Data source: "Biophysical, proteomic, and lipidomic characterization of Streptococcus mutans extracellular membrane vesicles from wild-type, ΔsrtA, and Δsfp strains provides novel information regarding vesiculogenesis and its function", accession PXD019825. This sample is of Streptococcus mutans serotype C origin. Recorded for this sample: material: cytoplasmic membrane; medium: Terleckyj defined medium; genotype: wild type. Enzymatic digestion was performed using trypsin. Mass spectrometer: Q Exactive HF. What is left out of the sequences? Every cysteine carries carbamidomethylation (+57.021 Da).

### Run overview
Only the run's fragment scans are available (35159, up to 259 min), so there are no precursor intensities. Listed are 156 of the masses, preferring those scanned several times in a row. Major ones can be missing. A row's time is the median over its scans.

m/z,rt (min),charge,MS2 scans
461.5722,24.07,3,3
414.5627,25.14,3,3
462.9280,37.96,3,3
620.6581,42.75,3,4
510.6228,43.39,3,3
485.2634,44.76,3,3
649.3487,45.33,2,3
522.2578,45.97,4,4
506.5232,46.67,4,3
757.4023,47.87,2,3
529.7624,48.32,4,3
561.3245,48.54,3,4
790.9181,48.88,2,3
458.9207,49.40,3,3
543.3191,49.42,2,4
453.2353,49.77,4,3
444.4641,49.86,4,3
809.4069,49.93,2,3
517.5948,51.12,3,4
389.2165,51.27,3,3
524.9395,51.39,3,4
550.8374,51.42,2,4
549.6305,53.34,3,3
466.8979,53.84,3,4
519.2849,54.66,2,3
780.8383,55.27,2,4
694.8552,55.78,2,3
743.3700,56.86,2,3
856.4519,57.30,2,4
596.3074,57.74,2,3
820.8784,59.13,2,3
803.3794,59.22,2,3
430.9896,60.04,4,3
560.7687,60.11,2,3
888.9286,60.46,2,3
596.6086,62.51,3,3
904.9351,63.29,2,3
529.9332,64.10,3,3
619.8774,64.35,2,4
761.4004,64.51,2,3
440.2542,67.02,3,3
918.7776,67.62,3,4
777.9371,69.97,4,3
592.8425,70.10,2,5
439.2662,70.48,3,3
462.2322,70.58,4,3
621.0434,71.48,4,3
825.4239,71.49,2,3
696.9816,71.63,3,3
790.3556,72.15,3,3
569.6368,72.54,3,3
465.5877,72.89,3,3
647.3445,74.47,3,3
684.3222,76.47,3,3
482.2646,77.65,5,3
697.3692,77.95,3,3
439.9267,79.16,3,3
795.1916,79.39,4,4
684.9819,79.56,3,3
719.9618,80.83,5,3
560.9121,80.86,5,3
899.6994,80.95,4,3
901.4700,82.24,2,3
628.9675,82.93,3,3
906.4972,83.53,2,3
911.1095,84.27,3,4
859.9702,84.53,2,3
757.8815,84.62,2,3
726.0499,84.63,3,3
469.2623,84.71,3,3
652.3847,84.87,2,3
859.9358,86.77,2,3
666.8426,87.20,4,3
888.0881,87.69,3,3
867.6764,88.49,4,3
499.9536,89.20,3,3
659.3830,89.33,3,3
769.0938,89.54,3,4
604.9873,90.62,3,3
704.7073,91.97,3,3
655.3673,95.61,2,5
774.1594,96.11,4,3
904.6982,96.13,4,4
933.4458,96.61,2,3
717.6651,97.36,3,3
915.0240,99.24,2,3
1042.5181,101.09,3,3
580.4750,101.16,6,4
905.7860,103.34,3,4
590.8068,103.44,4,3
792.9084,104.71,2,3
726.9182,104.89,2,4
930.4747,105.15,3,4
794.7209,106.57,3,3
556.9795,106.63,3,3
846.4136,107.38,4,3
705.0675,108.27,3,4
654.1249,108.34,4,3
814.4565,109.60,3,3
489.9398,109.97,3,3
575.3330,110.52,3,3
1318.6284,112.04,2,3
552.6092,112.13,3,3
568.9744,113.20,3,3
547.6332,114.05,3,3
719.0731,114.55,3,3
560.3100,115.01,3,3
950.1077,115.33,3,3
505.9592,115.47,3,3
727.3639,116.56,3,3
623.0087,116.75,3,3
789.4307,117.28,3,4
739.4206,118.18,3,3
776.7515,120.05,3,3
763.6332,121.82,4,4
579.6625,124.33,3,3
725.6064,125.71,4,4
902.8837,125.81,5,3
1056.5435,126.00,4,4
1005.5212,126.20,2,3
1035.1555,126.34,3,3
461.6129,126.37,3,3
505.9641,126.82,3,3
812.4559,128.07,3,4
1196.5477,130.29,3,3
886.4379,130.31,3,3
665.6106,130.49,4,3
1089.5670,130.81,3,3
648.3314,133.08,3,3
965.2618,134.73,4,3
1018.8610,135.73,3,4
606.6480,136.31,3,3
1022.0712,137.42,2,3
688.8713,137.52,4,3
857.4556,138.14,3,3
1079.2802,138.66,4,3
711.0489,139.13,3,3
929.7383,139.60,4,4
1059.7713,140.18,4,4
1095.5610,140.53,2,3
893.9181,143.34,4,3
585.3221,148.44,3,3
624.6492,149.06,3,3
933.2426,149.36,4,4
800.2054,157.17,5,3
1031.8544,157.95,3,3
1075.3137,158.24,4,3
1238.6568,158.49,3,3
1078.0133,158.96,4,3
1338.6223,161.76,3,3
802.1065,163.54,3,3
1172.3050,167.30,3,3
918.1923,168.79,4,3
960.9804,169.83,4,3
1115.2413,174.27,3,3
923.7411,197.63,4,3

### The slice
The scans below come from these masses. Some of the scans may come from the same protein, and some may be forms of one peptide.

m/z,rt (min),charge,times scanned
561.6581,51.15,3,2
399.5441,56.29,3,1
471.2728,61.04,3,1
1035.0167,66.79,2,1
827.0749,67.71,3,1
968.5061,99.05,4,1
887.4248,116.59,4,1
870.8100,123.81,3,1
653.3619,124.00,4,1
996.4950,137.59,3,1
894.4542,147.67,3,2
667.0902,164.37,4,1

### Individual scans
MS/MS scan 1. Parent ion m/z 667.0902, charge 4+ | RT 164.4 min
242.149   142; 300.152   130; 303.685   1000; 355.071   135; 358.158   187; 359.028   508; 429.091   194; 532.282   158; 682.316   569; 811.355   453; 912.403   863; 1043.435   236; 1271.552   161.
Ranked matches:
- GILGELQLSQIIEDIMTESQYER (60%)
From: DNA recombination protein RmuC (rmuC, A0AAX1K0M4), if the peptide is right
Peaks accounted for: 242.15 is internal LQ | 300.15 is internal LGE | 358.16 is internal IED | 682.32 is y5 | 811.36 is y6 | 912.40 is y7 | 1043.44 is y8 | 1271.55 is y10

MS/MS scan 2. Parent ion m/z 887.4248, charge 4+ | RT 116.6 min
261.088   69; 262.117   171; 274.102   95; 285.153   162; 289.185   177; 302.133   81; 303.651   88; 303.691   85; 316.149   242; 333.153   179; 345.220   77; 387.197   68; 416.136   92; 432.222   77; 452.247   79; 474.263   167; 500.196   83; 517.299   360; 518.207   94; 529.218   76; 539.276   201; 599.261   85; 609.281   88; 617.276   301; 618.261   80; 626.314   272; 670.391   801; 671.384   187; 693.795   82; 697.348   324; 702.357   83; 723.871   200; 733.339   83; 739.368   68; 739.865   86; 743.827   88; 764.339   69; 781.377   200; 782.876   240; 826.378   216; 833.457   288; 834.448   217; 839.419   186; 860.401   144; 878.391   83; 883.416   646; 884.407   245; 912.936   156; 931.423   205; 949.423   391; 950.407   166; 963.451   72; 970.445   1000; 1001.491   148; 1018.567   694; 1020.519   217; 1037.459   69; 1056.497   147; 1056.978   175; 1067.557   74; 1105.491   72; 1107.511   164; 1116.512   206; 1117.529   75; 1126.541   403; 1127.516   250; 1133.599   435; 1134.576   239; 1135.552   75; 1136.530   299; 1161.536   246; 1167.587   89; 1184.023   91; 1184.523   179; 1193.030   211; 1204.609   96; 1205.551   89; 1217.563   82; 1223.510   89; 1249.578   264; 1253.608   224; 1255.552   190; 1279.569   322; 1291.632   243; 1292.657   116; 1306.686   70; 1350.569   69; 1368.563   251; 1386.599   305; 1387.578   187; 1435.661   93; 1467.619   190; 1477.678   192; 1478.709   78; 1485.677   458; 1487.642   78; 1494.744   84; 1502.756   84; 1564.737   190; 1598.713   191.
Ranked matches: unknown

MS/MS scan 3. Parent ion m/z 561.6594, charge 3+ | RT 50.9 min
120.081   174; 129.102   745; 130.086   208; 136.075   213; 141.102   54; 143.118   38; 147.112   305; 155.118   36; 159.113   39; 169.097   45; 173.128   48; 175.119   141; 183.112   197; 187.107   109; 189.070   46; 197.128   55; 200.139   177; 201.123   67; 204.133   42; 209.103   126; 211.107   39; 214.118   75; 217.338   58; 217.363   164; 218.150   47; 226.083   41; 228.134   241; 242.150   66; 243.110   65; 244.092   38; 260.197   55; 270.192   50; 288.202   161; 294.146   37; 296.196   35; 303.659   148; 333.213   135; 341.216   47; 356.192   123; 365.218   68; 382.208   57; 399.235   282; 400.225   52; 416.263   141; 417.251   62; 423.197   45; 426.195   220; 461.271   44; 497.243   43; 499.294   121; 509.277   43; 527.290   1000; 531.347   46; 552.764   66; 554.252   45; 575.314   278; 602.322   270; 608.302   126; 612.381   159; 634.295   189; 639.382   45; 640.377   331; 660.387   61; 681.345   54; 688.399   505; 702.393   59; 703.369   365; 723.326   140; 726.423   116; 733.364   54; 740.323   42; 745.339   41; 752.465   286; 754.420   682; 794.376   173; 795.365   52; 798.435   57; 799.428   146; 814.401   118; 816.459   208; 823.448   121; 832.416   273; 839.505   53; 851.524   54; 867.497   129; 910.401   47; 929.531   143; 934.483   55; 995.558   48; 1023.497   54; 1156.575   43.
Ranked matches:
- RLEQINLQLNQSVK (90%)
From: DNA recombination protein RmuC (rmuC, A0AAX1K0M4)
Peaks accounted for: 129.10 is y1-H2O | 130.09 is y1-NH3 | 147.11 is y1 | 270.19 is b2 | 333.21 is y3 | 341.22 is internal INL | 356.19 is internal QIN | 382.21 is b3-NH3 | 399.24 is b3 | 461.27 is y4 | 509.28 is b4-H2O | 527.29 is b4 | 575.31 is y5 | 612.38 is a5 | 640.38 is b5 | 688.40 is y6 | 726.42 is a6 | 754.42 is b6 | 799.43 is y7-NH3 | 816.46 is y7 | 839.51 is a7 | 867.50 is b7 | 929.53 is y8 | 995.56 is b8

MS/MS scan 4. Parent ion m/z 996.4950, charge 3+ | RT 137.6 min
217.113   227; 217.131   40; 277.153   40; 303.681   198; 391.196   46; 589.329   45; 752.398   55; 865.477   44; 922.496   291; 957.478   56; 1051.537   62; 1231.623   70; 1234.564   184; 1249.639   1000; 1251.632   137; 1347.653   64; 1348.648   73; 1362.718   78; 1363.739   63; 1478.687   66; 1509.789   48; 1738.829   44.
Ranked matches:
- YLNPPETTNFGIMFLPTEGLYSEVVR (90%)
From: DNA recombination protein RmuC (rmuC, A0AAX1K0M4)
Peaks accounted for: 277.15 is b2 | 391.20 is b3 | 589.33 is y5 | 752.40 is y6 | 865.48 is y7 | 922.50 is y8 | 1051.54 is y9 | 1231.62 is y11-H2O | 1234.56 is b11 | 1249.64 is y11 | 1347.65 is b12 | 1348.65 is b12 13C | 1362.72 is y12 | 1478.69 is b13 | 1509.79 is y13 | 1738.83 is b15

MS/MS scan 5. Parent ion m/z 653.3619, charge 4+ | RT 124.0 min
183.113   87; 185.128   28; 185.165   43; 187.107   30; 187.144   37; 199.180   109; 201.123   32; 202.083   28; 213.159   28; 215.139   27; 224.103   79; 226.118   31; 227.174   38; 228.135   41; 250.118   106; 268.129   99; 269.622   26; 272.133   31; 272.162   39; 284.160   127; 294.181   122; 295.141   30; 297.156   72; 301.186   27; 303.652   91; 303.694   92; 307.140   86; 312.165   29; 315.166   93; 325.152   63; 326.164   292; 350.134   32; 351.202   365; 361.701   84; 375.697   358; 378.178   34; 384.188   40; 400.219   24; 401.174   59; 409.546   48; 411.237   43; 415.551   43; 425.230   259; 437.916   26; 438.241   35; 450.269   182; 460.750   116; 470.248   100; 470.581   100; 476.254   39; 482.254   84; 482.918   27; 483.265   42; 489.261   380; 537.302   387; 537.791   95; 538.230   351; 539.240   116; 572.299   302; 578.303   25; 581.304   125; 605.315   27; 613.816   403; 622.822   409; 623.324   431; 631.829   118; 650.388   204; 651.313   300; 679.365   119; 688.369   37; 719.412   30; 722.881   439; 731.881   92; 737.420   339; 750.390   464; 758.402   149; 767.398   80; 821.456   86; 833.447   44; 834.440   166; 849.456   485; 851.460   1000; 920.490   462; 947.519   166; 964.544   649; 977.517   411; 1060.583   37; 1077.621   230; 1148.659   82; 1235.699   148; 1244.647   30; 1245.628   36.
Ranked matches:
- RDEHIVVAGPSTLSALLNSLSVGFK (99%)
From: DNA recombination protein RmuC (rmuC, A0AAX1K0M4)
Peaks accounted for: 183.11 is internal LS-H2O | 185.13 is internal AL | 185.17 is internal IV-CO | 187.11 is internal SV | 187.14 is internal TL-CO | 199.18 is internal LL-CO | 201.12 is internal LS | 202.08 is internal NS | 213.16 is internal IV | 215.14 is internal TL | 226.12 is internal AGP | 227.17 is internal LL | 228.14 is internal LN | 269.62 is b4++ | 272.13 is b2 | 272.16 is internal LSA | 294.18 is y2 | 297.16 is internal LNS-H2O | 315.17 is internal LNS | 326.16 is b5++ | 351.20 is y3 | 375.70 is b6++ | 401.17 is b3 | 425.23 is b7++ | 450.27 is y4 | 460.75 is b8++ | 489.26 is b9++ | 537.30 is y5 | 537.79 is b10++ | 538.23 is b4 | 572.30 is b11-H2O++ | 581.30 is b11++ | 622.82 is b12-H2O++ | 623.32 is a5 | 631.83 is b12++ | 650.39 is y6 | 651.31 is b5 | 679.37 is b13-H2O++ | 688.37 is b13++ | 719.41 is y7-H2O | 722.88 is b14-H2O++ | 731.88 is b14++ | 737.42 is y7 | 750.39 is b6 | 758.40 is b15-H2O++ | 767.40 is b15++ | 821.46 is a7 | 833.45 is y8-H2O | 834.44 is y8-NH3 | 849.46 is b7 | 851.46 is y8 | 920.49 is b8 | 947.52 is y9-NH3 | 964.54 is y9 | 977.52 is b9 | 1077.62 is y10 | 1148.66 is y11 | 1235.70 is y12 | 1244.65 is b12-H2O | 1245.63 is b12-NH3

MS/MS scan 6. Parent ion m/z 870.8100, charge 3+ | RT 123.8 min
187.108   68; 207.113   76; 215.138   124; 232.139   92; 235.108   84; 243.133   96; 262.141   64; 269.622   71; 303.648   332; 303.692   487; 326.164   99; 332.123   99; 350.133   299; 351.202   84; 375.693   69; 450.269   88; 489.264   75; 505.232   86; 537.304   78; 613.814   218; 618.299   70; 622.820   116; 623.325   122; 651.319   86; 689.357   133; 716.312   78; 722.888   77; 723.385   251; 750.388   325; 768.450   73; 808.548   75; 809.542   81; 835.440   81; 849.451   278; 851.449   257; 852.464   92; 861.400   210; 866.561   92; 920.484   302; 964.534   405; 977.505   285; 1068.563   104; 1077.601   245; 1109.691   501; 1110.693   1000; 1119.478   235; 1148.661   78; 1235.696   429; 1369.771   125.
Same neutral mass as scan 5, in a different charge state and at about the same time. The peaks in common include that scan's b9++, y3, y4, y5, y8, y9, y11 and y12.
Ranked matches:
- RDEHIVVAGPSTLSALLNSLSVGFK (99%)
From: DNA recombination protein RmuC (rmuC, A0AAX1K0M4)
Peaks accounted for: 187.11 is internal SV | 215.14 is internal TL | 269.62 is b4++ | 326.16 is b5++ | 351.20 is y3 | 375.69 is b6++ | 450.27 is y4 | 489.26 is b9++ | 537.30 is y5 | 622.82 is b12-H2O++ | 623.33 is b12-NH3++ | 651.32 is b5 | 722.89 is b14-H2O++ | 723.39 is b14-NH3++ | 750.39 is b6 | 849.45 is b7 | 851.45 is y8 | 920.48 is b8 | 964.53 is y9 | 977.51 is b9 | 1148.66 is y11 | 1235.70 is y12

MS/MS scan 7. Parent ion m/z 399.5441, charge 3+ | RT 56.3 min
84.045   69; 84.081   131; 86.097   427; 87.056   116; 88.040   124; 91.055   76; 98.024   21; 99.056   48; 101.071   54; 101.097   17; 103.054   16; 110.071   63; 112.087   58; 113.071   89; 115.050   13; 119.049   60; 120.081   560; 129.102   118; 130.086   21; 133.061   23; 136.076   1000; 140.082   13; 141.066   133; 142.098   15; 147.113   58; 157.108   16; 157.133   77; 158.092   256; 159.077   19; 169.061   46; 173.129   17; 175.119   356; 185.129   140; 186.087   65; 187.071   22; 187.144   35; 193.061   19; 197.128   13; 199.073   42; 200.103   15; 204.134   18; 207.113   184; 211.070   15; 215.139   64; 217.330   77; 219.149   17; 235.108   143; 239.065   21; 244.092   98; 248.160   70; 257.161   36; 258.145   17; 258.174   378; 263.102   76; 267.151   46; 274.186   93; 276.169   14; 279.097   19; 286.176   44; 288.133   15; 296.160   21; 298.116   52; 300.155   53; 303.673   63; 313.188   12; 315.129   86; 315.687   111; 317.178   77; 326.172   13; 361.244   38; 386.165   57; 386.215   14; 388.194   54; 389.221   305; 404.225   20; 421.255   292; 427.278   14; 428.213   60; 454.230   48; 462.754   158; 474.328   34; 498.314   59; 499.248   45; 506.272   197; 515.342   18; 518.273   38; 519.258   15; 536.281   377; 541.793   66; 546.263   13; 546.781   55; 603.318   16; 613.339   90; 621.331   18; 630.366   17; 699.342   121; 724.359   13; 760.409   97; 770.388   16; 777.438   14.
Ranked matches:
- NASFFDALRR (99%)
From: DNA recombination protein RmuC (rmuC, A0AAX1K0M4)
Peaks accounted for: 86.10 is imm. L/I | 87.06 is a1 | 88.04 is imm. D | 112.09 is imm. R-NH3 | 120.08 is imm. F | 157.11 is y1-H2O | 158.09 is a2 | 169.06 is b2-NH3 | 175.12 is y1 | 186.09 is b2 | 258.17 is y4++ | 315.69 is y5++ | 389.22 is y6++ | 427.28 is y3-NH3 | 462.75 is y7++ | 498.31 is y4-NH3 | 506.27 is y8++ | 515.34 is y4 | 541.79 is y9++ | 613.34 is y5-NH3 | 630.37 is y5 | 760.41 is y6-NH3 | 777.44 is y6
Further peaks fit a co-eluting peptide: LADQAYDFVR, 3+, precursor 399.87. Ions: 185.13 is b2 | 274.19 is y2 | 300.16 is b3 | 421.26 is y3 | 428.21 is b4 | 499.25 is b5 | 536.28 is y4 | 699.34 is y5 | 770.39 is y6

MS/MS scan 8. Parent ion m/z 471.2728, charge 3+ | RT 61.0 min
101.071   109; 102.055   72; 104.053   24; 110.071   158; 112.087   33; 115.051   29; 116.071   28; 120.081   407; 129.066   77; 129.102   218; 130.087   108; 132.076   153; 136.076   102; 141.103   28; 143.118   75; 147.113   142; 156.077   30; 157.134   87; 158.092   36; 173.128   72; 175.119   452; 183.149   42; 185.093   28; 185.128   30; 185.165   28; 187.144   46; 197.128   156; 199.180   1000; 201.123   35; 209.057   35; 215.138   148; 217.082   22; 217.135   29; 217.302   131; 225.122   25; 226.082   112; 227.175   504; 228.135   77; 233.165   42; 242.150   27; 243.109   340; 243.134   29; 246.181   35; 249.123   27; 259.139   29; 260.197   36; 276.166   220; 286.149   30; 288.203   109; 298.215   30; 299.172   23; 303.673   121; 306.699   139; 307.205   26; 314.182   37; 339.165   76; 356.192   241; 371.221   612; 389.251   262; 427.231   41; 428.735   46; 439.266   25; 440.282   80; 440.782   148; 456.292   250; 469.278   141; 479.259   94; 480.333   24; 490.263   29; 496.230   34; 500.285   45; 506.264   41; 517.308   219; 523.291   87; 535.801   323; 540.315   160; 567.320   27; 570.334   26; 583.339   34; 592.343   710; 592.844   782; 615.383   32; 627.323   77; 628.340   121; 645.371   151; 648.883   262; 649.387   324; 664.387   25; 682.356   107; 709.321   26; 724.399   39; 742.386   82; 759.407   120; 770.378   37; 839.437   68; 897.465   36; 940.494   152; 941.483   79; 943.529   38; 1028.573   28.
Ranked matches:
- NQLLAINQQLTR (99%)
From: DNA recombination protein RmuC (rmuC, A0AAX1K0M4)
Peaks accounted for: 101.07 is imm. Q | 112.09 is imm. R-NH3 | 158.09 is y1-NH3 | 175.12 is y1 | 226.08 is b2-NH3 | 243.11 is b2 | 259.14 is y2-NH3 | 276.17 is y2 | 298.22 is internal LLA | 299.17 is internal AIN | 314.18 is y5-H2O++ | 339.17 is b3-NH3 | 356.19 is b3 | 389.25 is y3 | 427.23 is internal AINQ | 469.28 is b4 | 500.29 is y4-NH3 | 517.31 is y4 | 523.29 is b5-NH3 | 540.32 is b5 | 628.34 is y5-NH3 | 645.37 is y5 | 649.39 is y11++ | 742.39 is y6-NH3 | 759.41 is y6 | 943.53 is y8

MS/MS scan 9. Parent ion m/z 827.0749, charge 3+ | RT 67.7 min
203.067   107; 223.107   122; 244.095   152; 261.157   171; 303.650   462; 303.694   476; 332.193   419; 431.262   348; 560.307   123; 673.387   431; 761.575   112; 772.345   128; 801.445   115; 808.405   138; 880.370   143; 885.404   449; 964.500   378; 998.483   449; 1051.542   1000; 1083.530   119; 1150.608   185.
Ranked matches:
- KLDNNADNLSDQVSYQLEVANK at M+1 (80%)
- KLDDNADNLSDQVSYQLEVANK (5%)
From: DNA recombination protein RmuC (rmuC, A0AAX1K0M4), if the peptide is right
Peaks accounted for (top candidate): 203.07 is internal SD | 244.10 is internal DQ | 261.16 is y2 | 332.19 is y3 | 431.26 is y4 | 560.31 is y5 | 673.39 is y6 | 801.45 is y7 | 885.40 is b8 | 964.50 is y8 | 998.48 is b9 | 1051.54 is y9 | 1150.61 is y10

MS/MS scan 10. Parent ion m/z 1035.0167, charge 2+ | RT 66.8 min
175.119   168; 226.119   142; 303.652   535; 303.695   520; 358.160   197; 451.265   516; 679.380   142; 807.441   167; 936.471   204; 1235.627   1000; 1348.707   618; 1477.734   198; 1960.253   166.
Ranked matches:
- LEDAYELGNKEQIDLYR (99%)
From: DNA recombination protein RmuC (rmuC, A0AAX1K0M4)
Peaks accounted for: 175.12 is y1 | 358.16 is b3 | 451.27 is y3 | 679.38 is y5 | 807.44 is y6 | 936.47 is y7 | 1235.63 is y10 | 1348.71 is y11

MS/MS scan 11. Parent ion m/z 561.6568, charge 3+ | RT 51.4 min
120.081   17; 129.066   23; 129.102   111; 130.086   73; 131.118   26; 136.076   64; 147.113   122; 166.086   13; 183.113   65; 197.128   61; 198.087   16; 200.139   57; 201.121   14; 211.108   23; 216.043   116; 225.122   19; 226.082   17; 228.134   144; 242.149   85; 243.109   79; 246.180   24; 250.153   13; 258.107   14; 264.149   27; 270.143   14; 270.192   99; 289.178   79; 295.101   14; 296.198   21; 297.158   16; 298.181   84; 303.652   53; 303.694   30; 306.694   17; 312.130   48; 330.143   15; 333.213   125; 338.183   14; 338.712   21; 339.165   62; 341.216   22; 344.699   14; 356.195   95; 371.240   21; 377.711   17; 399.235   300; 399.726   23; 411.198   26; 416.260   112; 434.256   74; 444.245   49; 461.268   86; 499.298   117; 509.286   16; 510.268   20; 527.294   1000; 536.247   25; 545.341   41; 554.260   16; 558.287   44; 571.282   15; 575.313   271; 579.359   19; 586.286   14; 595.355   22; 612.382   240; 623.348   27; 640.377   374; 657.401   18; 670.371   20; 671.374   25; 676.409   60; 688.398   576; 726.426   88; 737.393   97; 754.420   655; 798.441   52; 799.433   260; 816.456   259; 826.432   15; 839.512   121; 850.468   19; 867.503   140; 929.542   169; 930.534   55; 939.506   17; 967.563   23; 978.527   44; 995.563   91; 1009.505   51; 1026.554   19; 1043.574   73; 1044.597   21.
Same precursor as scan 3. The peaks in common include that scan's b8, y1, y3, y4, y5, y6, y7 and y8.
Ranked matches:
- RLEQINLQLNQSVK (99%)
From: DNA recombination protein RmuC (rmuC, A0AAX1K0M4)
Peaks accounted for: 129.10 is y1-H2O | 130.09 is y1-NH3 | 147.11 is y1 | 200.14 is internal IN-CO | 228.13 is internal IN | 242.15 is internal QI | 243.11 is internal NQ | 246.18 is y2 | 258.11 is internal EQ | 264.15 is b4++ | 270.19 is b2 | 333.21 is y3 | 341.22 is internal INL | 344.70 is y6++ | 356.20 is internal QIN | 371.24 is a3 | 377.71 is b6++ | 399.24 is b3 | 399.73 is y7-H2O++ | 434.26 is b7++ | 444.25 is y4-NH3 | 461.27 is y4 | 499.30 is a4 | 509.29 is b4-H2O | 510.27 is b4-NH3 | 527.29 is b4 | 558.29 is y5-NH3 | 575.31 is y5 | 612.38 is a5 | 623.35 is b5-NH3 | 640.38 is b5 | 671.37 is y6-NH3 | 688.40 is y6 | 726.43 is a6 | 737.39 is b6-NH3 | 754.42 is b6 | 798.44 is y7-H2O | 799.43 is y7-NH3 | 816.46 is y7 | 839.51 is a7 | 867.50 is b7 | 929.54 is y8 | 967.56 is a8 | 978.53 is b8-NH3 | 995.56 is b8 | 1026.55 is y9-NH3 | 1043.57 is y9

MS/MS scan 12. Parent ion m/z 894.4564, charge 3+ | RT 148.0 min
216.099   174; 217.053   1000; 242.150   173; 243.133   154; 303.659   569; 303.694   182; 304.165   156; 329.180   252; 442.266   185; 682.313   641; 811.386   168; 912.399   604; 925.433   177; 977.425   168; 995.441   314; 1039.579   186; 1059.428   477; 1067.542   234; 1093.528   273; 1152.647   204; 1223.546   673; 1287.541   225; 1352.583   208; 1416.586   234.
Ranked matches:
- GILGELQLSQIIEDIM[Oxidation]TESQYER (90%)
From: DNA recombination protein RmuC (rmuC, A0AAX1K0M4)
Peaks accounted for: 304.17 is y2 | 329.18 is internal QLS | 442.27 is internal LQLS | 682.31 is y5 | 912.40 is y7 | 995.44 is y8-CH4SO | 1039.58 is b10 | 1059.43 is y8 | 1152.65 is b11 | 1223.55 is y10-CH4SO | 1287.54 is y10 | 1352.58 is y11-CH4SO | 1416.59 is y11

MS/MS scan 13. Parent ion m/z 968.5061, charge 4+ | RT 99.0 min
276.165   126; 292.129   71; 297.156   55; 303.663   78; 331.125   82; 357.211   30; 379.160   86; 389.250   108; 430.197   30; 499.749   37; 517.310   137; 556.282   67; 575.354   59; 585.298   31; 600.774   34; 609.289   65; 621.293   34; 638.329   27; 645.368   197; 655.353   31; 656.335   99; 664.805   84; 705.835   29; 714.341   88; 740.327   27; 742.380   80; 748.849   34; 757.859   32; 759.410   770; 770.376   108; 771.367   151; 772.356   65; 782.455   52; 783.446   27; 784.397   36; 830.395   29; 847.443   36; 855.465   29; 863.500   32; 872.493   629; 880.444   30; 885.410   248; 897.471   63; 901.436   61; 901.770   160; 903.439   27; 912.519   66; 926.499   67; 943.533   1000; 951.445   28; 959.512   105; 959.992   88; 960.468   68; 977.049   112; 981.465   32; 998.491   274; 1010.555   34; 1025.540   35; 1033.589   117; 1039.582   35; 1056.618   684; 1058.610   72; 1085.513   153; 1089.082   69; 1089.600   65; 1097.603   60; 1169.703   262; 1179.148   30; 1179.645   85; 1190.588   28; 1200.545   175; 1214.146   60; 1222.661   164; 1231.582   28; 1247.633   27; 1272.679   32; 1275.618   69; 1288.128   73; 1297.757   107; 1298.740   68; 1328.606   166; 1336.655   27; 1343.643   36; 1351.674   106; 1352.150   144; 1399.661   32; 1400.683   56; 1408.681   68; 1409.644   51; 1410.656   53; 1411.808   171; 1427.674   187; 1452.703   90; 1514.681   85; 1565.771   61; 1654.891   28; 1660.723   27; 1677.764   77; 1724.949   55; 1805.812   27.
Against scan 8, the neutral mass is about 2459.20 Da heavier. The peaks in common include scan 8's y2, y3, y4, y5, y6 and y8.
Ranked matches:
- KLDNNADNLSDQVSYQLEVANKNQLLAINQQLTR (99%)
From: DNA recombination protein RmuC (rmuC, A0AAX1K0M4)
Peaks accounted for: 276.17 is y2 | 292.13 is internal YQ | 331.13 is internal SDQ | 357.21 is b3 | 379.16 is internal SYQ | 389.25 is y3 | 499.75 is b9++ | 517.31 is y4 | 585.30 is b5 | 600.77 is b11++ | 638.33 is b6-H2O | 645.37 is y5 | 656.34 is b6 | 664.81 is b12++ | 705.84 is b13-NH3++ | 714.34 is b13++ | 742.38 is y6-NH3 | 748.85 is b14-H2O++ | 757.86 is b14++ | 759.41 is y6 | 771.37 is b7 | 830.40 is b15-H2O++ | 855.47 is y7-NH3 | 872.49 is y7 | 885.41 is b8 | 901.44 is b24+++ | 901.77 is b24+++ 13C | 912.52 is y16++ | 926.50 is y8-NH3 | 943.53 is y8 | 951.45 is b17-NH3++ | 977.05 is y17++ | 981.47 is b9-NH3 | 998.49 is b9 | 1033.59 is y18++ | 1039.58 is y9-NH3 | 1056.62 is y9 | 1085.51 is b10 | 1097.60 is y19++ | 1169.70 is y10 | 1179.15 is y20++ | 1200.55 is b11 | 1214.15 is y21-NH3++ | 1222.66 is y21++ | 1297.76 is y11 | 1328.61 is b12 | 1351.67 is b24++ | 1399.66 is b25-NH3++ | 1409.64 is b13-H2O | 1410.66 is b13-NH3 | 1411.81 is y12 | 1427.67 is b13 | 1514.68 is b14 | 1660.72 is b15-NH3 | 1677.76 is b15 | 1724.95 is y15 | 1805.81 is b16

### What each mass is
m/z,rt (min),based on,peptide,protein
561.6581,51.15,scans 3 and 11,RLEQINLQLNQSVK,rmuC
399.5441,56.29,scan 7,NASFFDALRR,rmuC
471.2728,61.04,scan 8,NQLLAINQQLTR,rmuC
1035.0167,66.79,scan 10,LEDAYELGNKEQIDLYR,rmuC
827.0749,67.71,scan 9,KLDNNADNLSDQVSYQLEVANK at M+1 (uncertain),"rmuC, if the peptide is right"
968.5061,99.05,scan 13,KLDNNADNLSDQVSYQLEVANKNQLLAINQQLTR,rmuC
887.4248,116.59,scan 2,unlabelled,-
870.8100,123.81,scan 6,RDEHIVVAGPSTLSALLNSLSVGFK,rmuC
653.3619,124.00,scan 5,RDEHIVVAGPSTLSALLNSLSVGFK,rmuC
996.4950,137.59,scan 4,YLNPPETTNFGIMFLPTEGLYSEVVR,rmuC
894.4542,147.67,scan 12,GILGELQLSQIIEDIM[Oxidation]TESQYER,rmuC
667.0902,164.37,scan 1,GILGELQLSQIIEDIMTESQYER (uncertain),"rmuC, if the peptide is right"

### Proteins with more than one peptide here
- Scans 3, 4, 5, 6, 7, 8, 10, 11, 12 and 13: 8 peptides of DNA recombination protein RmuC (rmuC, A0AAX1K0M4). These scans cover residues 33-66, 96-109, 180-202, 245-261 and 279-338 of its 424 residues. Scans 1 and 9 may belong here too.